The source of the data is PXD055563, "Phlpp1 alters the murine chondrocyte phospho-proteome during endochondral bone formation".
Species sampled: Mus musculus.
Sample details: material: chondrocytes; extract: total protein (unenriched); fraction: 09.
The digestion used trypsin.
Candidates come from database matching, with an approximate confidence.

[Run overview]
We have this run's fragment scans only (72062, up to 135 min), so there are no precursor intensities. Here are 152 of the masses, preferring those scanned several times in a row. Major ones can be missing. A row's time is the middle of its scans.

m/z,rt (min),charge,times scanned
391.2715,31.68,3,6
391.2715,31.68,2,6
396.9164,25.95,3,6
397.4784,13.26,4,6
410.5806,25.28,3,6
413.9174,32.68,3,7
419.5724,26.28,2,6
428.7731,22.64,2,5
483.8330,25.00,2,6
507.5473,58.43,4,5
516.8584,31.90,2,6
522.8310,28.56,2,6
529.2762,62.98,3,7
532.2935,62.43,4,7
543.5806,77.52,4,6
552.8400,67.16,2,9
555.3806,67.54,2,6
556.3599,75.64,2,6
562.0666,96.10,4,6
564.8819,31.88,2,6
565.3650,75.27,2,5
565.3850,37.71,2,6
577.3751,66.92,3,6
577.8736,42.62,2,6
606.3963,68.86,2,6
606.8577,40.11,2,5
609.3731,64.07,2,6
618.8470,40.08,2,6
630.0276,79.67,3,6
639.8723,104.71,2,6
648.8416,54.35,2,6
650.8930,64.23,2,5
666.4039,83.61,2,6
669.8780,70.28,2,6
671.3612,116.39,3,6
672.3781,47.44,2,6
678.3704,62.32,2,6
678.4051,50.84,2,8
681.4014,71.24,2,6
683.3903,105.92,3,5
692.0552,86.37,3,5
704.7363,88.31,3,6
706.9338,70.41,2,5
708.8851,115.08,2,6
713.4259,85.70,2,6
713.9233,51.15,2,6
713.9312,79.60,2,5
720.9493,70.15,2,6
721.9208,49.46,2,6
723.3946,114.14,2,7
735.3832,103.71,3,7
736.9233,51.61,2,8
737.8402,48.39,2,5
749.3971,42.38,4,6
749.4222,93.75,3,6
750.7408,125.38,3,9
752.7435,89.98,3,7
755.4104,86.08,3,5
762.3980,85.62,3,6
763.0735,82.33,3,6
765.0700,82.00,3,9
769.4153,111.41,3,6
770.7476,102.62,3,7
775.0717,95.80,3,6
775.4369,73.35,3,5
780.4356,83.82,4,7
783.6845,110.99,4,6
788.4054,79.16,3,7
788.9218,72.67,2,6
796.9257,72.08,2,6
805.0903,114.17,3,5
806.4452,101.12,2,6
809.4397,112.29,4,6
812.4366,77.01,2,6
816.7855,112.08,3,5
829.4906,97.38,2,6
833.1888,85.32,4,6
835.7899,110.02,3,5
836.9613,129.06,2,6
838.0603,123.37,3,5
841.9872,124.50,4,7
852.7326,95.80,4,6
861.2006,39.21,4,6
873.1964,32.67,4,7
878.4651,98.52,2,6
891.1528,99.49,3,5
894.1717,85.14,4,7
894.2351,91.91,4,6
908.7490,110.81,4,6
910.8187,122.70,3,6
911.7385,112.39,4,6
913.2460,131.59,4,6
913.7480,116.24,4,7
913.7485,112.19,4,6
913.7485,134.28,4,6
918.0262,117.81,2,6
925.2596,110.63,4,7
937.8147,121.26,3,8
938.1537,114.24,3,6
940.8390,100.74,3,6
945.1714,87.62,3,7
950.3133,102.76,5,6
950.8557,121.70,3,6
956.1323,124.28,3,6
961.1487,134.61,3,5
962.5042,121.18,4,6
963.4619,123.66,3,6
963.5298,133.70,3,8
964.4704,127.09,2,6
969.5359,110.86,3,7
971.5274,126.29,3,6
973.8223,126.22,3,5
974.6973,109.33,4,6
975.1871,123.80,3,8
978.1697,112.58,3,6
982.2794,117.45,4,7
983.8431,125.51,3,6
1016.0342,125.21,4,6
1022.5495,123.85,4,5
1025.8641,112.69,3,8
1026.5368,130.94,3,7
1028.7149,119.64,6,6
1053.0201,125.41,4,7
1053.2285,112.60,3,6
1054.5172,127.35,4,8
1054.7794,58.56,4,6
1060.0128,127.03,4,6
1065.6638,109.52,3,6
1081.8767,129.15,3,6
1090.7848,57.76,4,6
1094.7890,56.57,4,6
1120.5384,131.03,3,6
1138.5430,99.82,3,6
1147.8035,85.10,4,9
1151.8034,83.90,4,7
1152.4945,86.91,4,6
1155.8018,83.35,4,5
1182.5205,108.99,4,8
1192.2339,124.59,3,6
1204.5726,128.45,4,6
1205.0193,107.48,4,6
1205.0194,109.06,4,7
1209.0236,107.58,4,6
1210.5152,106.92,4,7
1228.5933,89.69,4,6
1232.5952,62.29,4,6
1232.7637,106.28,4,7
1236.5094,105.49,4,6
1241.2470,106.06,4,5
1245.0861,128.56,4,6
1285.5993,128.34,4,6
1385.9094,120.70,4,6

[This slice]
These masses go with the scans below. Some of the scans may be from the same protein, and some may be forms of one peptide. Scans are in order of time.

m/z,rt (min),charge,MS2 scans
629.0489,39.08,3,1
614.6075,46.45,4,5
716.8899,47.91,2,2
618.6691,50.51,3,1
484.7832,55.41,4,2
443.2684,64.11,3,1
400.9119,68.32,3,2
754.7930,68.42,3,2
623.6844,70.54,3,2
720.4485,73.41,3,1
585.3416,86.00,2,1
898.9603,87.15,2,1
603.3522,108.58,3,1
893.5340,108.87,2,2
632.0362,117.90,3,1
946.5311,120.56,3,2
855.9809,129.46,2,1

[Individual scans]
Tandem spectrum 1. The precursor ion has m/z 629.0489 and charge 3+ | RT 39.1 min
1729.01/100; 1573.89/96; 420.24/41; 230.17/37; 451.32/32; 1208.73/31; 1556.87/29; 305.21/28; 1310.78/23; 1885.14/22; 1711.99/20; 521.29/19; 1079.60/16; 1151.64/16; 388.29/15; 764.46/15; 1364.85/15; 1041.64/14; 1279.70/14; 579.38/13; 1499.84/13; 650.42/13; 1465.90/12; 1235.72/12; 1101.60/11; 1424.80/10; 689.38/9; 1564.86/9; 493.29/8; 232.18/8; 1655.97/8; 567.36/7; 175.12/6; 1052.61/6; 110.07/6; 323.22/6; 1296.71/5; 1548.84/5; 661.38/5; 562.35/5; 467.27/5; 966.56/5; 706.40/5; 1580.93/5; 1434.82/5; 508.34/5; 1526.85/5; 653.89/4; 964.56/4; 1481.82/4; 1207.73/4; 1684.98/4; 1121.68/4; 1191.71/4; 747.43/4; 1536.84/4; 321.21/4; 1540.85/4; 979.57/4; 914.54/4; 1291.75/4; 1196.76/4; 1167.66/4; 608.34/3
Fragment ions: 305.21 -> intact tag; 420.24 -> b(1); 451.32 -> y(1); 493.29 -> a(2); 521.29 -> b(2); 562.35 -> y(2)-NH3; 579.38 -> y(2); 650.42 -> y(3); 653.89 -> b(7)^2; 661.38 -> a(4); 689.38 -> b(4); 747.43 -> y(4)-NH3; 764.46 -> y(4); 914.54 -> internal-PAK[TMTpro]NAQ; 1121.68 -> b(5); 1196.76 -> y(5); 1207.73 -> a(6); 1235.72 -> b(6); 1364.85 -> y(7); 1434.82 -> b(8); 1465.90 -> y(8); 1885.14 -> parent
Best match: [TMTpro]-DTPAK[TMTpro]NAQK[TMTpro]
Certainty: 0.99
From: Nucleophosmin (Npm1, Q61937)

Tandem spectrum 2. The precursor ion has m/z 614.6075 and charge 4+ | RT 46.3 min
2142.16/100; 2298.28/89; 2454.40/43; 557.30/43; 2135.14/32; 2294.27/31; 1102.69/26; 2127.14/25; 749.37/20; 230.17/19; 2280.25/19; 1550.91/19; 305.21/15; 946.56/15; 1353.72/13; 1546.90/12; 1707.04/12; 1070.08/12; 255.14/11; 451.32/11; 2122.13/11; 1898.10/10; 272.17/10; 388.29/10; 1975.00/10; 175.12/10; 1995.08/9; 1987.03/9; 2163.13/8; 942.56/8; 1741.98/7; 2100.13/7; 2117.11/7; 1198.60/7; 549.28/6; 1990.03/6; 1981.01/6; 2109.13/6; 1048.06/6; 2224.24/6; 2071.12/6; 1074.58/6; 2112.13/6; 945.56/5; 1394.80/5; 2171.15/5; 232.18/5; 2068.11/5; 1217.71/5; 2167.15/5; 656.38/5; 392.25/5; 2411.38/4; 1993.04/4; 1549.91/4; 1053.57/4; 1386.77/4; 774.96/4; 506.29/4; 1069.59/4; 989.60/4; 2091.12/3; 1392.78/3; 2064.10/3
Fragment ions: 175.12 -> y(1); 255.14 -> y(2)-NH3; 272.17 -> y(2); 305.21 -> intact tag; 392.25 -> b(1); 506.29 -> b(2); 557.30 -> y(5); 749.37 -> b(4); 989.60 -> y(6); 1102.69 -> y(7); 1217.71 -> y(8); 1353.72 -> b(7); 1707.04 -> y(10)
Best match: [TMTpro]-SNQN[Deamidated]GK[TMTpro]DLK[TMTpro]PSTPR
Certainty: 0.98
From: Nucleophosmin (Npm1, Q61937)

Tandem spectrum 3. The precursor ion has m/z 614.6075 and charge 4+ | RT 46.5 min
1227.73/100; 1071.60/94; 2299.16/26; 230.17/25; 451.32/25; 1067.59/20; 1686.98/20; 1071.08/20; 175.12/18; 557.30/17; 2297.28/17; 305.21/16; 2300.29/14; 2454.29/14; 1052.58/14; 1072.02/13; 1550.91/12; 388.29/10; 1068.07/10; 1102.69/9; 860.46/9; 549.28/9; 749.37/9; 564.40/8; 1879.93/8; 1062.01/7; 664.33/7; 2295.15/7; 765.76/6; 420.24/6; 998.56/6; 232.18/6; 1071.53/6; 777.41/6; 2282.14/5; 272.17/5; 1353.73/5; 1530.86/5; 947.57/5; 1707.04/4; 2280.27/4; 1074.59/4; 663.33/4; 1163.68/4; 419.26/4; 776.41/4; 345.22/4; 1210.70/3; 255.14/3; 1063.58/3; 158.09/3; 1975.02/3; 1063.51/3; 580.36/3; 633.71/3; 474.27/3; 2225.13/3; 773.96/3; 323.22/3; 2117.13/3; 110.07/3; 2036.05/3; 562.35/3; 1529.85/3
The same precursor as scan 2 and at about the same time. Recurring here: scan 2's b(4), b(7), y(1), y(2), y(5), y(7) and y(10).
Fragment ions: 158.09 -> y(1)-NH3; 175.12 -> y(1); 255.14 -> y(2)-NH3; 272.17 -> y(2); 305.21 -> intact tag; 557.30 -> y(5); 633.71 -> b(9)^3; 749.37 -> b(4); 1102.69 -> y(7); 1353.73 -> b(7); 1707.04 -> y(10)
Best match: [TMTpro]-SNQN[Deamidated]GK[TMTpro]DLK[TMTpro]PSTPR
Certainty: 0.75
From: Nucleophosmin (Npm1, Q61937), if the peptide is right

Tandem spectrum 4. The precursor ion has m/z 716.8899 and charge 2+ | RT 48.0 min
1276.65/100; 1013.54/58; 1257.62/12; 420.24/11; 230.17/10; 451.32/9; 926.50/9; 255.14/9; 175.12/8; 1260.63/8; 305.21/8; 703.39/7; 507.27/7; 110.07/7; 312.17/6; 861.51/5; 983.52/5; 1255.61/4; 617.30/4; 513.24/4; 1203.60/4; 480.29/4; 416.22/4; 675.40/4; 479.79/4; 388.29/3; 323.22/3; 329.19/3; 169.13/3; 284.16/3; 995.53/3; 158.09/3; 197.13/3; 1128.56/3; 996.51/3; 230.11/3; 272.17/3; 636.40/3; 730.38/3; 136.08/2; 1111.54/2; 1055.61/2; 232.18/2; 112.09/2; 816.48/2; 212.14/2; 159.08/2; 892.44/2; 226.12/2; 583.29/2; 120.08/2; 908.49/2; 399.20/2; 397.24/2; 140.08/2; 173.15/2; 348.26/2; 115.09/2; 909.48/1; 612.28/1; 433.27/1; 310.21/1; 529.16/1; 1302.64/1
Fragment ions: 112.09 -> imm. R-NH3; 158.09 -> y(1)-NH3; 175.12 -> y(1); 255.14 -> y(2)-NH3; 272.17 -> y(2); 284.16 -> internal-SPV; 305.21 -> intact tag; 310.21 -> internal-PVL; 312.17 -> y(3)-NH3; 329.19 -> y(3); 397.24 -> internal-SPVL; 399.20 -> y(4)-NH3; 416.22 -> y(4); 420.24 -> b(1); 507.27 -> b(2); 513.24 -> y(5)-NH3; 617.30 -> y(6); 675.40 -> a(4); 703.39 -> b(4); 730.38 -> y(7); 816.48 -> b(5); 908.49 -> y(9)-H2O; 909.48 -> y(9)-NH3; 926.50 -> y(9); 995.53 -> y(10)-H2O; 996.51 -> y(10)-NH3; 1013.54 -> y(10)
Best match: [TMTpro]-DSPVLSNSGPR
Certainty: 0.99
From: Endoplasmic reticulum transmembrane helix translocase (Atp13a1, Q9EPE9)

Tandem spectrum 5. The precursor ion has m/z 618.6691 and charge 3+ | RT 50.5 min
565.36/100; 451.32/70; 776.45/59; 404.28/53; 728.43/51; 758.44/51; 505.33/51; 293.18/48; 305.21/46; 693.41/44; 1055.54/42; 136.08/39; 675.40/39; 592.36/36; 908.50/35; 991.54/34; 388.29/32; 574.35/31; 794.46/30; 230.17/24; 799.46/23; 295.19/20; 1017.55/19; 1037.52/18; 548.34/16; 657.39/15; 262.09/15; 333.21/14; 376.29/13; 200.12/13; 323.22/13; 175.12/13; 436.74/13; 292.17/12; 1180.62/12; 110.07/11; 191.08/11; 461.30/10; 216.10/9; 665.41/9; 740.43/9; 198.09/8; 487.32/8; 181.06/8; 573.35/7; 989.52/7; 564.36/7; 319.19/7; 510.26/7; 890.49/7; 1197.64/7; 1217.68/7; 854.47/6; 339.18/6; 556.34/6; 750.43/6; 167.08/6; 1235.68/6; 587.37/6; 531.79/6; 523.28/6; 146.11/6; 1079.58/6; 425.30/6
Fragment ions: 136.08 -> imm. Y; 198.09 -> internal-TN-H2O; 216.10 -> internal-TN; 262.09 -> internal-NM[Oxidation]; 305.21 -> intact tag; 376.29 -> a(1); 404.28 -> b(1); 451.32 -> y(1); 487.32 -> b(2)-H2O; 505.33 -> b(2); 548.34 -> y(2)-NH3; 564.36 -> a(3); 565.36 -> y(2); 574.35 -> b(3)-H2O; 592.36 -> b(3); 665.41 -> a(4); 675.40 -> b(4)-H2O; 693.41 -> b(4); 728.43 -> y(3); 776.45 -> b(5)-H2O; 794.46 -> b(5); 799.46 -> y(4); 890.49 -> b(6)-H2O; 908.50 -> b(6); 991.54 -> b(7)-CH4SO; 1037.52 -> b(7)-H2O; 1055.54 -> b(7)
Best match: [TMTpro]-VTSTTNM[Oxidation]AYNK[TMTpro]
Certainty: 0.99
From: PDZ and LIM domain protein 5 (Pdlim5, Q8CI51)

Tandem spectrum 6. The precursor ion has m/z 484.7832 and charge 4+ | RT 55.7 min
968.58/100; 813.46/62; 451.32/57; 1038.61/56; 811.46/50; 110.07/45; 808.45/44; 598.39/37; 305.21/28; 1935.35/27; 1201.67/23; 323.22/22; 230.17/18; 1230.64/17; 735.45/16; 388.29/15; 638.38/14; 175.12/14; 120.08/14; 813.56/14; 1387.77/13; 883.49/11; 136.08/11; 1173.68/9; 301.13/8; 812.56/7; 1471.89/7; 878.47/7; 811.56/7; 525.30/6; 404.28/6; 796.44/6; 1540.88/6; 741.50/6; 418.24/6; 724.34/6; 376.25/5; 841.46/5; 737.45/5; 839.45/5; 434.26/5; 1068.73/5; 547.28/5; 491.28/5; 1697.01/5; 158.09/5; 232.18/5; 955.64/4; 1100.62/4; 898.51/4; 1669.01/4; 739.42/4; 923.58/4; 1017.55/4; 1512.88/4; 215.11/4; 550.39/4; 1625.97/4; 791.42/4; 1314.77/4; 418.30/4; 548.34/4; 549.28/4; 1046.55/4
Fragment ions: 110.07 -> imm. H; 120.08 -> imm. F; 136.08 -> imm. Y; 305.21 -> intact tag; 376.25 -> b(1); 451.32 -> y(1); 491.28 -> b(2); 598.39 -> y(2); 735.45 -> y(3); 898.51 -> y(4); 923.58 -> b(3); 1038.61 -> b(4); 1173.68 -> a(5); 1201.67 -> b(5)
Best match: [TMTpro]-ADK[TMTpro]DYHFK[TMTpro]
Certainty: 0.99
From: Nucleophosmin (Npm1, Q61937)

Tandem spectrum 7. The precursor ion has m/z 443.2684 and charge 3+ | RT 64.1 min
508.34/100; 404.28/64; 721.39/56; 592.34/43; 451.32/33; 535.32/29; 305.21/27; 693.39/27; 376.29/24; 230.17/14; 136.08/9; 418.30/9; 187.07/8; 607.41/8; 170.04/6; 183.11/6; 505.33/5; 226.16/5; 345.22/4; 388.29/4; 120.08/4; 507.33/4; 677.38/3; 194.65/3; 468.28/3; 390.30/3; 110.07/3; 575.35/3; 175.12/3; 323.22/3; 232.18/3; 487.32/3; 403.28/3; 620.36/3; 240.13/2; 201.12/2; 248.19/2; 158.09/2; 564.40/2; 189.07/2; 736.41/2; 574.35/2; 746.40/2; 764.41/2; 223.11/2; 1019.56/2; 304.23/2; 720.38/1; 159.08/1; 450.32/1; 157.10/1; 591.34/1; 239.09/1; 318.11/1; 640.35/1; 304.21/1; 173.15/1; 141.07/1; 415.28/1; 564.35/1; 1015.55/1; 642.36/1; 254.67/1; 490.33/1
Fragment ions: 157.10 -> internal-VG; 159.08 -> internal-GE-CO; 187.07 -> internal-GE; 189.07 -> internal-MG; 226.16 -> y(1)^2; 254.67 -> y(2)^2; 304.21 -> y(3)^2; 305.21 -> intact tag; 318.11 -> internal-MGE; 376.29 -> a(1); 404.28 -> b(1); 451.32 -> y(1); 490.33 -> y(2)-H2O; 508.34 -> y(2); 535.32 -> b(2); 564.35 -> a(3); 592.34 -> b(3); 607.41 -> y(3); 693.39 -> a(4); 721.39 -> b(4)
Best match: [TMTpro]-VMGEVGK[TMTpro]
Certainty: 0.99
From: ATP-citrate synthase (Acly, Q91V92)

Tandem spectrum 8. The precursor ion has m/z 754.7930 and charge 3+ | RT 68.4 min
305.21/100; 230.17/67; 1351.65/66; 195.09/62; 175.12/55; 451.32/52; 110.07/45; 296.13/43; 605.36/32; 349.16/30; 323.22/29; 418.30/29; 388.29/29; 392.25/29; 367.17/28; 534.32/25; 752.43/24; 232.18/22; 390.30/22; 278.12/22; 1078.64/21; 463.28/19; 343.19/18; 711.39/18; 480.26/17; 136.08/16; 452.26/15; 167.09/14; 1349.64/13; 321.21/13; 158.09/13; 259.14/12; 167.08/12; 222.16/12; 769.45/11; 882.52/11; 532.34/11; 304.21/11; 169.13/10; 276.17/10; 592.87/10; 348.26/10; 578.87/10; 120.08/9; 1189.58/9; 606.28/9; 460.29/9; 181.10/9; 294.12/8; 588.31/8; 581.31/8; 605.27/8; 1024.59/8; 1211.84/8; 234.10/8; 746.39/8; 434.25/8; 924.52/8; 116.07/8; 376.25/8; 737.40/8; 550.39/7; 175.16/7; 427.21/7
Fragment ions: 120.08 -> imm. F; 305.21 -> intact tag; 392.25 -> b(1); 451.32 -> y(1); 463.28 -> b(2); 534.32 -> b(3); 550.39 -> y(2); 592.87 -> b(6)^2; 605.36 -> b(4); 752.43 -> b(5); 882.52 -> y(6); 1078.64 -> y(8)
Best match: [TMTpro]-SAAAFK[TMTpro]PVGSTSVK[TMTpro]
Certainty: 0.99
From: PDZ and LIM domain protein 5 (Pdlim5, Q8CI51)

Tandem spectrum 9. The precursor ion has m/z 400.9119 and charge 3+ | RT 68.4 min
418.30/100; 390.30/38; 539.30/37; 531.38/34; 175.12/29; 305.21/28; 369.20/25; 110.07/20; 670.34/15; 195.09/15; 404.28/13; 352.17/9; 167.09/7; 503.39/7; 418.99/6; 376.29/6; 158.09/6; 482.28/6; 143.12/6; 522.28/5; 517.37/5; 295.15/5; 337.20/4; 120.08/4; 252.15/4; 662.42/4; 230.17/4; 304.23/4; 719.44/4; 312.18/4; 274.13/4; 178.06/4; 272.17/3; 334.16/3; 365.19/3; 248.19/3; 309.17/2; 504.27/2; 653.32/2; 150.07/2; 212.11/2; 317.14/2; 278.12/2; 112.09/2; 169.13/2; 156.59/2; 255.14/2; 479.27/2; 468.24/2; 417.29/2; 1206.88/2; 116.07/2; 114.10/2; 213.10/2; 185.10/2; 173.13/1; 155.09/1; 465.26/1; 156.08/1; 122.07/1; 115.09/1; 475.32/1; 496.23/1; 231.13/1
Fragment ions: 110.07 -> imm. H; 112.09 -> imm. R-NH3; 156.59 -> y(2)^2; 158.09 -> y(1)-NH3; 167.09 -> internal-GH-CO; 175.12 -> y(1); 185.10 -> y(3)^2; 195.09 -> internal-GH; 295.15 -> y(2)-NH3; 305.21 -> intact tag; 312.18 -> y(2); 352.17 -> y(3)-NH3; 365.19 -> internal-GIGH; 369.20 -> y(3); 390.30 -> a(1); 418.30 -> b(1); 465.26 -> y(4)-NH3; 482.28 -> y(4); 503.39 -> a(2); 522.28 -> y(5)-NH3; 531.38 -> b(2); 539.30 -> y(5); 653.32 -> y(6)-NH3; 662.42 -> b(3); 670.34 -> y(6); 719.44 -> b(4)
Best match: [TMTpro]-LIMGIGHR
Certainty: 0.99
From: ATP-citrate synthase (Acly, Q91V92)

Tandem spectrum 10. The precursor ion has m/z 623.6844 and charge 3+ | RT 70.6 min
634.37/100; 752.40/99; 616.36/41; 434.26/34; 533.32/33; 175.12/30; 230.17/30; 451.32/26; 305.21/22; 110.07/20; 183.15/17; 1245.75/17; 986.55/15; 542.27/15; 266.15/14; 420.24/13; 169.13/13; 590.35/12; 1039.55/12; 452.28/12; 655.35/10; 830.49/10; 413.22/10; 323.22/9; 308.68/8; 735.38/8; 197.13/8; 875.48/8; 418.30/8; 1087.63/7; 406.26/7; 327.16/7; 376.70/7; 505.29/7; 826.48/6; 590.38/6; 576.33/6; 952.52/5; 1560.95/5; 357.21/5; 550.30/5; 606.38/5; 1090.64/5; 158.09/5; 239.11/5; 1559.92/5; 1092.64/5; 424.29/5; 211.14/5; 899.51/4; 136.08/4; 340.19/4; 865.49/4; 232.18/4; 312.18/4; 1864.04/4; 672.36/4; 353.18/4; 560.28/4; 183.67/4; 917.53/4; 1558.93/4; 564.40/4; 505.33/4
Fragment ions: 110.07 -> imm. H; 158.09 -> y(1)-NH3; 169.13 -> internal-PV-CO; 175.12 -> y(1); 183.15 -> internal-IP-CO; 197.13 -> internal-PV; 211.14 -> internal-IP; 239.11 -> internal-TH; 305.21 -> intact tag; 312.18 -> y(2); 340.19 -> internal-PIE; 376.70 -> y(6)^2; 406.26 -> a(1); 413.22 -> y(3); 434.26 -> b(1); 505.33 -> a(2); 533.32 -> b(2); 542.27 -> y(4); 606.38 -> a(3); 616.36 -> b(3)-H2O; 634.37 -> b(3); 655.35 -> y(5); 735.38 -> y(6)-NH3; 752.40 -> y(6); 830.49 -> b(5); 865.49 -> y(7); 899.51 -> b(6)-H2O; 917.53 -> b(6); 952.52 -> y(8); 986.55 -> b(7)-H2O; 1039.55 -> y(9)
Best match: [TMTpro]-EVTPVSSIPIETHR
Certainty: 0.99
From: Endoplasmic reticulum transmembrane helix translocase (Atp13a1, Q9EPE9)

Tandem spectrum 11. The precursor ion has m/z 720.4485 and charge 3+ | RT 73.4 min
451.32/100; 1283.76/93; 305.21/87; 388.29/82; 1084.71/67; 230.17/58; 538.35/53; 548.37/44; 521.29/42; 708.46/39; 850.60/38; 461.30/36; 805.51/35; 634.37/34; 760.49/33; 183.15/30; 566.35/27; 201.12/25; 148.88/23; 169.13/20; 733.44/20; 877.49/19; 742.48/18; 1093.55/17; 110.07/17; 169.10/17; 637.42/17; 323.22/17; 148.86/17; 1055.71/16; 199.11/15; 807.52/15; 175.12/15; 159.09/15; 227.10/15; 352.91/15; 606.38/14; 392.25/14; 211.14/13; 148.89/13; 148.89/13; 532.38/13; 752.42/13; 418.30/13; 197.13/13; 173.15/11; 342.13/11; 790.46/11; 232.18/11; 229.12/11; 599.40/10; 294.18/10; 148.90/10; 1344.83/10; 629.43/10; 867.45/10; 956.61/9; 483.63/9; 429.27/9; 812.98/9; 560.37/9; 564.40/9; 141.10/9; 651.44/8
Fragment ions: 201.12 -> a(2); 229.12 -> b(2); 294.18 -> internal-PVP; 305.21 -> intact tag; 429.27 -> b(5)^2; 451.32 -> y(1); 538.35 -> y(2); 629.43 -> internal-VK[TMTpro]P; 637.42 -> y(3); 708.46 -> y(4); 742.48 -> b(4)-H2O; 760.49 -> b(4); 805.51 -> y(5); 956.61 -> b(6)
Best match: EVVK[TMTpro]PVPITSPAVSK[TMTpro]
Certainty: 0.99
From: PDZ and LIM domain protein 5 (Pdlim5, Q8CI51)

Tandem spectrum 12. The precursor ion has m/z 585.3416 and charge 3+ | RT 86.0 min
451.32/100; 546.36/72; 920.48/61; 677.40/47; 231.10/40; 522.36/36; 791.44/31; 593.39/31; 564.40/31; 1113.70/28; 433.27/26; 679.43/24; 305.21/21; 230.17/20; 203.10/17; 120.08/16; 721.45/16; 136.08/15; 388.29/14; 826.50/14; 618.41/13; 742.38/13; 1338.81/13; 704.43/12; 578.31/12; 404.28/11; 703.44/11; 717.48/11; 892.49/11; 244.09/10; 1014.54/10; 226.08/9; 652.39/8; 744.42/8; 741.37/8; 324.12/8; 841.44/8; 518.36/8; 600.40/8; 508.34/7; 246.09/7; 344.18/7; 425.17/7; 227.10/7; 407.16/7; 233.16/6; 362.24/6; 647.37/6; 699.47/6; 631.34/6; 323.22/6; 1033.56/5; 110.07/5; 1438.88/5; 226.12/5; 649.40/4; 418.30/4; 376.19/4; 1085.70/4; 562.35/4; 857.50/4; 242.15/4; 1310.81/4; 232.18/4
Fragment ions: 226.08 -> internal-NE-H2O; 242.15 -> internal-IQ; 244.09 -> internal-NE; 246.09 -> internal-MN; 305.21 -> intact tag; 362.24 -> b(1); 433.27 -> b(2); 451.32 -> y(1); 518.36 -> a(3); 522.36 -> y(2); 546.36 -> b(3); 593.39 -> y(3); 649.40 -> a(4); 677.40 -> b(4); 703.44 -> y(4)-H2O; 704.43 -> y(4)-NH3; 721.45 -> y(4); 791.44 -> b(5); 892.49 -> a(6); 920.48 -> b(6); 1033.56 -> b(7)
Best match: [TMTpro]-GALMNEIQAAK[TMTpro]
Certainty: 0.99
From: Isoform 3 of Rab GTPase-activating protein 1-like (Rabgap1l, A6H6A9-3)

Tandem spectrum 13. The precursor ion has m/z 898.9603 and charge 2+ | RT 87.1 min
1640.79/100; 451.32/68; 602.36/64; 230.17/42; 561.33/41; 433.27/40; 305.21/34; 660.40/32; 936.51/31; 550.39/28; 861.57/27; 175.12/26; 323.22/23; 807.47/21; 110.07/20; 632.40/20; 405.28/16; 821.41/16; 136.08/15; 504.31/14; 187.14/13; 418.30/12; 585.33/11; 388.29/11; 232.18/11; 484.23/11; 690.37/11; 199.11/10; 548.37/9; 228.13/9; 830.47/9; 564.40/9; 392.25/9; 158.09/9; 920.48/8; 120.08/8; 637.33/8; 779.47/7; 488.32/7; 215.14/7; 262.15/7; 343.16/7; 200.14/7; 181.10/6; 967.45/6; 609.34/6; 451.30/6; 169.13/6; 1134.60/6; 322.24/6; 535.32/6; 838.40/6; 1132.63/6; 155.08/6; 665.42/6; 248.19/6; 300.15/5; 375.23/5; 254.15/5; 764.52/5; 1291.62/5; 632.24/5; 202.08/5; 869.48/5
Fragment ions: 158.09 -> y(1)-NH3; 175.12 -> y(1); 262.15 -> y(2); 305.21 -> intact tag; 375.23 -> y(3); 392.25 -> b(1); 488.32 -> y(4); 585.33 -> y(5)-NH3; 602.36 -> y(5); 609.34 -> a(4); 637.33 -> b(4); 830.47 -> y(7); 838.40 -> b(6); 967.45 -> b(7)
Best match: [TMTpro]-SGGMSNELN[Deamidated]NIISR
Certainty: 0.99
From: ATP-citrate synthase (Acly, Q91V92)

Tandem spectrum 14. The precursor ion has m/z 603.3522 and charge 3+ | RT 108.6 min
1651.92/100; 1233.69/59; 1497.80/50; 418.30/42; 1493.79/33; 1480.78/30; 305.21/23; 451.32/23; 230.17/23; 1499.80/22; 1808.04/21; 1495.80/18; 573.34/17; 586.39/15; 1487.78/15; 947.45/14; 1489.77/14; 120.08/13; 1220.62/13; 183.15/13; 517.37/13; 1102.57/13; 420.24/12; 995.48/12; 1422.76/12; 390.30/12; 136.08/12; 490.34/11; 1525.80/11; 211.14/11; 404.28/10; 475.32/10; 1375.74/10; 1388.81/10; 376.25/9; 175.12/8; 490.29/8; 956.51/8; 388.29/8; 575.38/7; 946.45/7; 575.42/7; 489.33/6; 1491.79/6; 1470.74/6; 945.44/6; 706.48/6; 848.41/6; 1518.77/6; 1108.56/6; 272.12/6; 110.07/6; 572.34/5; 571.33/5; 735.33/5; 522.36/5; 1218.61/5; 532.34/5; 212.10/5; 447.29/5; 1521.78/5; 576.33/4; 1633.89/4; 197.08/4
Fragment ions: 136.08 -> imm. Y; 305.21 -> intact tag; 420.24 -> b(1); 451.32 -> y(1); 522.36 -> y(2); 575.38 -> y(3)-H2O; 576.33 -> b(3); 706.48 -> y(4); 1102.57 -> b(7); 1388.81 -> y(10); 1808.04 -> parent
Best match: [TMTpro]-DGVYILDLAAK[TMTpro] + a sodium ion in place of a proton (+21.982 Da) (site open)
Certainty: 0.40
From: ATP-citrate synthase (Acly, Q91V92), if the peptide is right

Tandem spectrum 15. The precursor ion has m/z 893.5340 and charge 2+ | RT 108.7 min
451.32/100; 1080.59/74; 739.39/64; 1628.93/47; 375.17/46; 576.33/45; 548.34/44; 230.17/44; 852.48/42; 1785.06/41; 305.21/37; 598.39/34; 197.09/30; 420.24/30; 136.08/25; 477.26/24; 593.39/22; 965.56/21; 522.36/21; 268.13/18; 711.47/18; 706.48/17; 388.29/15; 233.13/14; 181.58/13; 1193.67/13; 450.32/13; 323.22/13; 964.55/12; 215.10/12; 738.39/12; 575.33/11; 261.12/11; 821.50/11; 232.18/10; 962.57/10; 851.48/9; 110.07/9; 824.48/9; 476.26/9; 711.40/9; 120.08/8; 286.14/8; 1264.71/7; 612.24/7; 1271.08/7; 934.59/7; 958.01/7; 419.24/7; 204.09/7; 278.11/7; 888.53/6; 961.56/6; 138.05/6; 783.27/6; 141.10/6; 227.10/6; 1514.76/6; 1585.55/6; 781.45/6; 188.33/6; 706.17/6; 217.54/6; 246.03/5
Fragment ions: 136.08 -> imm. Y; 305.21 -> intact tag; 420.24 -> b(1); 451.32 -> y(1); 477.26 -> b(2); 522.36 -> y(2); 548.34 -> a(3); 576.33 -> b(3); 593.39 -> y(3); 706.48 -> y(4); 711.40 -> a(4); 739.39 -> b(4); 821.50 -> y(5); 824.48 -> a(5); 852.48 -> b(5); 934.59 -> y(6); 965.56 -> b(6); 1080.59 -> b(7); 1193.67 -> b(8); 1264.71 -> b(9)
Best match: [TMTpro]-DGVYILDLAAK[TMTpro]
Certainty: 0.99
From: ATP-citrate synthase (Acly, Q91V92)

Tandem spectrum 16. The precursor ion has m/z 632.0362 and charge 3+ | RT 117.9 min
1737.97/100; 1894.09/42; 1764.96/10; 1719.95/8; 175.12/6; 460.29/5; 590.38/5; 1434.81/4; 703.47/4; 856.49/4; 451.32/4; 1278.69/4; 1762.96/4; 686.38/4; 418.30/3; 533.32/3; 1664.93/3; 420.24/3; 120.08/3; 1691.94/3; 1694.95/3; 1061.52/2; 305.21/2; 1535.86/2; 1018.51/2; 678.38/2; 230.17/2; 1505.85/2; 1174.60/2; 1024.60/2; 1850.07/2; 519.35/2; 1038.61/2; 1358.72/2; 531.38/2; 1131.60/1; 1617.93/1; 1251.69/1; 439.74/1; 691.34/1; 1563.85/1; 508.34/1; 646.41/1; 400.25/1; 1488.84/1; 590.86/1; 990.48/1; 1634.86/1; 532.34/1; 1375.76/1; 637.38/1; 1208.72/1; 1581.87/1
Fragment ions: 175.12 -> y(1); 305.21 -> intact tag; 460.29 -> y(4); 519.35 -> b(2); 590.38 -> b(3); 686.38 -> y(6); 703.47 -> b(4); 856.49 -> y(8); 990.48 -> y(9)-NH3; 1038.61 -> b(7); 1061.52 -> y(10)-NH3; 1174.60 -> y(11)-NH3; 1208.72 -> b(9); 1358.72 -> y(13)-NH3; 1375.76 -> y(13); 1434.81 -> b(11); 1488.84 -> y(14); 1505.85 -> b(12); 1894.09 -> parent
Best match: [TMTpro]-TIAIIAEGIPEALTR and a sodium ion in place of a proton (+21.982 Da), position not fixed by the fragments
Certainty: 0.90
From: ATP-citrate synthase (Acly, Q91V92)

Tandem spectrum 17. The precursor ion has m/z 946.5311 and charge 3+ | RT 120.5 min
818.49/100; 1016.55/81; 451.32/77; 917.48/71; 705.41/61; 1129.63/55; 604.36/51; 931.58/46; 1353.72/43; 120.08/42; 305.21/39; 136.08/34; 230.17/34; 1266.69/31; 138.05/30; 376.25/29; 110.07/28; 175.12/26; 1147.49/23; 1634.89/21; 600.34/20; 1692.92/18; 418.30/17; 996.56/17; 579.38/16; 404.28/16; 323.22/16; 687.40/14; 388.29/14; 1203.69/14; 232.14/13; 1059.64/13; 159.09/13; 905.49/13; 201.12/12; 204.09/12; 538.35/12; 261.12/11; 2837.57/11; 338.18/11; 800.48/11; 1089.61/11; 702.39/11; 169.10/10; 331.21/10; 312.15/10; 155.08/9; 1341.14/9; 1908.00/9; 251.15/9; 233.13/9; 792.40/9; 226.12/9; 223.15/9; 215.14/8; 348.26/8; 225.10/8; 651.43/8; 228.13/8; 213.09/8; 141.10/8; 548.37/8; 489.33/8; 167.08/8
Fragment ions: 110.07 -> imm. H; 141.10 -> internal-PA-CO; 155.08 -> internal-GP; 169.10 -> internal-PA; 175.12 -> y(1); 201.12 -> internal-LS; 215.14 -> internal-TL; 223.15 -> internal-HL-CO; 225.10 -> internal-SH; 226.12 -> internal-GPA; 228.13 -> internal-QV; 232.14 -> y(2); 251.15 -> internal-HL; 305.21 -> intact tag; 331.21 -> y(3); 338.18 -> internal-LSH; 348.26 -> a(1); 376.25 -> b(1); 489.33 -> b(2); 604.36 -> b(3); 687.40 -> b(4)-H2O; 702.39 -> y(7); 705.41 -> b(4); 800.48 -> b(5)-H2O; 818.49 -> b(5); 917.48 -> y(9); 931.58 -> b(6); 1016.55 -> y(10); 1059.64 -> b(7); 1129.63 -> y(11); 1203.69 -> b(9); 1266.69 -> y(12); 1353.72 -> y(13); 1634.89 -> y(16); 2837.57 -> parent
Best match: [TMTpro]-ALDTLIQSGPALSHLVSQTAAQVGR
Certainty: 0.99
From: Nuclear receptor coactivator 5 (Ncoa5, Q91W39)

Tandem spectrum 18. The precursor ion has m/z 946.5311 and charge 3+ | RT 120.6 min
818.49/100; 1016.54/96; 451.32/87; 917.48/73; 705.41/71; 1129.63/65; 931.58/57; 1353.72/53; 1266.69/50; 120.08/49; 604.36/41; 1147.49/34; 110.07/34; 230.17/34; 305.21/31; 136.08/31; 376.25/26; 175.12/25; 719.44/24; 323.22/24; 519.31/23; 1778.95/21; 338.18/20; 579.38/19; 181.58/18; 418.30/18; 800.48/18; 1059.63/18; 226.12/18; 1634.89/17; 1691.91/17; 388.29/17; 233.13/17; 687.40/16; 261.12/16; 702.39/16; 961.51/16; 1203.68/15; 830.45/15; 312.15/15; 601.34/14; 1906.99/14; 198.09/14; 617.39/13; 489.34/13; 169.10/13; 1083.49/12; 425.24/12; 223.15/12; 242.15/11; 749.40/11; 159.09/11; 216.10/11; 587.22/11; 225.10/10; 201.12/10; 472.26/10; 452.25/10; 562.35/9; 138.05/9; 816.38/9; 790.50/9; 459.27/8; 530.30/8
Same precursor as scan 17 and at about the same time. Shared peaks include scan 17's y(1), y(7), y(9), y(10), y(11), y(12), y(13) and y(16).
Fragment ions: 110.07 -> imm. H; 169.10 -> internal-PA; 175.12 -> y(1); 198.09 -> internal-QS-H2O; 201.12 -> internal-LS; 216.10 -> internal-QS; 225.10 -> internal-SH; 226.12 -> internal-GPA; 242.15 -> internal-IQ; 305.21 -> intact tag; 338.18 -> internal-LSH; 376.25 -> b(1); 459.27 -> y(4); 489.34 -> b(2); 530.30 -> y(5); 601.34 -> y(6); 604.36 -> b(3); 687.40 -> b(4)-H2O; 702.39 -> y(7); 705.41 -> b(4); 790.50 -> a(5); 800.48 -> b(5)-H2O; 818.49 -> b(5); 830.45 -> y(8); 917.48 -> y(9); 931.58 -> b(6); 1016.54 -> y(10); 1059.63 -> b(7); 1129.63 -> y(11); 1203.68 -> b(9); 1266.69 -> y(12); 1353.72 -> y(13); 1634.89 -> y(16); 1691.91 -> y(17); 1778.95 -> y(18); 1906.99 -> y(19)
Best match: [TMTpro]-ALDTLIQSGPALSHLVSQTAAQVGR
Certainty: 0.99
From: Nuclear receptor coactivator 5 (Ncoa5, Q91W39)

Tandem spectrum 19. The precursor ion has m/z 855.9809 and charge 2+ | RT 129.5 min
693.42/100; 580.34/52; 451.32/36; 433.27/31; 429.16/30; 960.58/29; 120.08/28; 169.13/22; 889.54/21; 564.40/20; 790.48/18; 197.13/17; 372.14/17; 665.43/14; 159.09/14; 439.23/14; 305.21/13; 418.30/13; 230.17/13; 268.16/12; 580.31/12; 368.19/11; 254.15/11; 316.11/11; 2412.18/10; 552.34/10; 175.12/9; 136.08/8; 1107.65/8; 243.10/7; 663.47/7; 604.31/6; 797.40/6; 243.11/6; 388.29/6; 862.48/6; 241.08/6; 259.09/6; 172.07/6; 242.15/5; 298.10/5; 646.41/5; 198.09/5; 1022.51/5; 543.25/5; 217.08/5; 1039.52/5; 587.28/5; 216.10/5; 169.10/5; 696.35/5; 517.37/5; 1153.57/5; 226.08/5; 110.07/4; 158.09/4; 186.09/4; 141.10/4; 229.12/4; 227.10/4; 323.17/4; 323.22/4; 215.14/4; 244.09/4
Fragment ions: 120.08 -> imm. F; 158.09 -> internal-NA-CO; 169.13 -> internal-PV-CO; 172.07 -> internal-GN; 186.09 -> internal-NA; 197.13 -> internal-PV; 243.11 -> internal-GNA; 254.15 -> internal-PVG; 268.16 -> internal-PVA; 305.21 -> intact tag; 368.19 -> internal-PVGN; 433.27 -> b(1); 439.23 -> internal-PVGNA; 552.34 -> a(2); 580.34 -> b(2); 587.28 -> y(6)-NH3; 604.31 -> y(6); 665.43 -> a(3); 693.42 -> b(3); 790.48 -> b(4); 889.54 -> b(5); 960.58 -> b(6); 1107.65 -> b(7)
Best match: [TMTpro]-QFLPVAFPVGNAF
Certainty: 0.99
From: Endoplasmic reticulum transmembrane helix translocase (Atp13a1, Q9EPE9)

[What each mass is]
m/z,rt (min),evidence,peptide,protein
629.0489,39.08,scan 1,[TMTpro]-DTPAK[TMTpro]NAQK[TMTpro],Npm1
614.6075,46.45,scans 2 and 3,[TMTpro]-SNQN[Deamidated]GK[TMTpro]DLK[TMTpro]PSTPR,Npm1
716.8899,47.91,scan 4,[TMTpro]-DSPVLSNSGPR,Atp13a1
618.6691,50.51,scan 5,[TMTpro]-VTSTTNM[Oxidation]AYNK[TMTpro],Pdlim5
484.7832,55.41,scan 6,[TMTpro]-ADK[TMTpro]DYHFK[TMTpro],Npm1
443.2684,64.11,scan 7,[TMTpro]-VMGEVGK[TMTpro],Acly
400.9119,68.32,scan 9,[TMTpro]-LIMGIGHR,Acly
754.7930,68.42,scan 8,[TMTpro]-SAAAFK[TMTpro]PVGSTSVK[TMTpro],Pdlim5
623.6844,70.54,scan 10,[TMTpro]-EVTPVSSIPIETHR,Atp13a1
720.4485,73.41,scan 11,EVVK[TMTpro]PVPITSPAVSK[TMTpro],Pdlim5
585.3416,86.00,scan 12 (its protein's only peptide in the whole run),[TMTpro]-GALMNEIQAAK[TMTpro],Rabgap1l (rests on one peptide)
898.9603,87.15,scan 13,[TMTpro]-SGGMSNELN[Deamidated]NIISR,Acly
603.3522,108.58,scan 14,[TMTpro]-DGVYILDLAAK[TMTpro] with a sodium ion in place of a proton (+21.982 Da); the site is not settled (only a guess),"Acly, if the peptide is right"
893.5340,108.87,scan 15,[TMTpro]-DGVYILDLAAK[TMTpro],Acly
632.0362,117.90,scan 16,"[TMTpro]-TIAIIAEGIPEALTR and a sodium ion in place of a proton (+21.982 Da), position not fixed by the fragments",Acly
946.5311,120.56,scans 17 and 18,[TMTpro]-ALDTLIQSGPALSHLVSQTAAQVGR,Ncoa5
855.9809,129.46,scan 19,[TMTpro]-QFLPVAFPVGNAF,Atp13a1

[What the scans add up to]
- Scans 1, 2 and 6: 3 peptides of Nucleophosmin (Npm1, Q61937). These scans cover residues 25-32 and 197-219 of its 292 residues. Scan 3 may belong here too.
- Scans 4, 10 and 19: 3 peptides of Endoplasmic reticulum transmembrane helix translocase (Atp13a1, Q9EPE9). These scans cover residues 185-197, 553-566 and 895-905 of its 1200 residues.
- Scans 5, 8 and 11: 3 peptides of PDZ and LIM domain protein 5 (Pdlim5, Q8CI51). These scans cover residues 102-127 and 345-358 of its 591 residues.
- Scans 7, 9, 13, 15 and 16: 5 peptides of ATP-citrate synthase (Acly, Q91V92). These scans cover residues 210-220, 390-396, 583-597, 653-666 and 959-966 of its 1091 residues. Scan 14 may belong here too.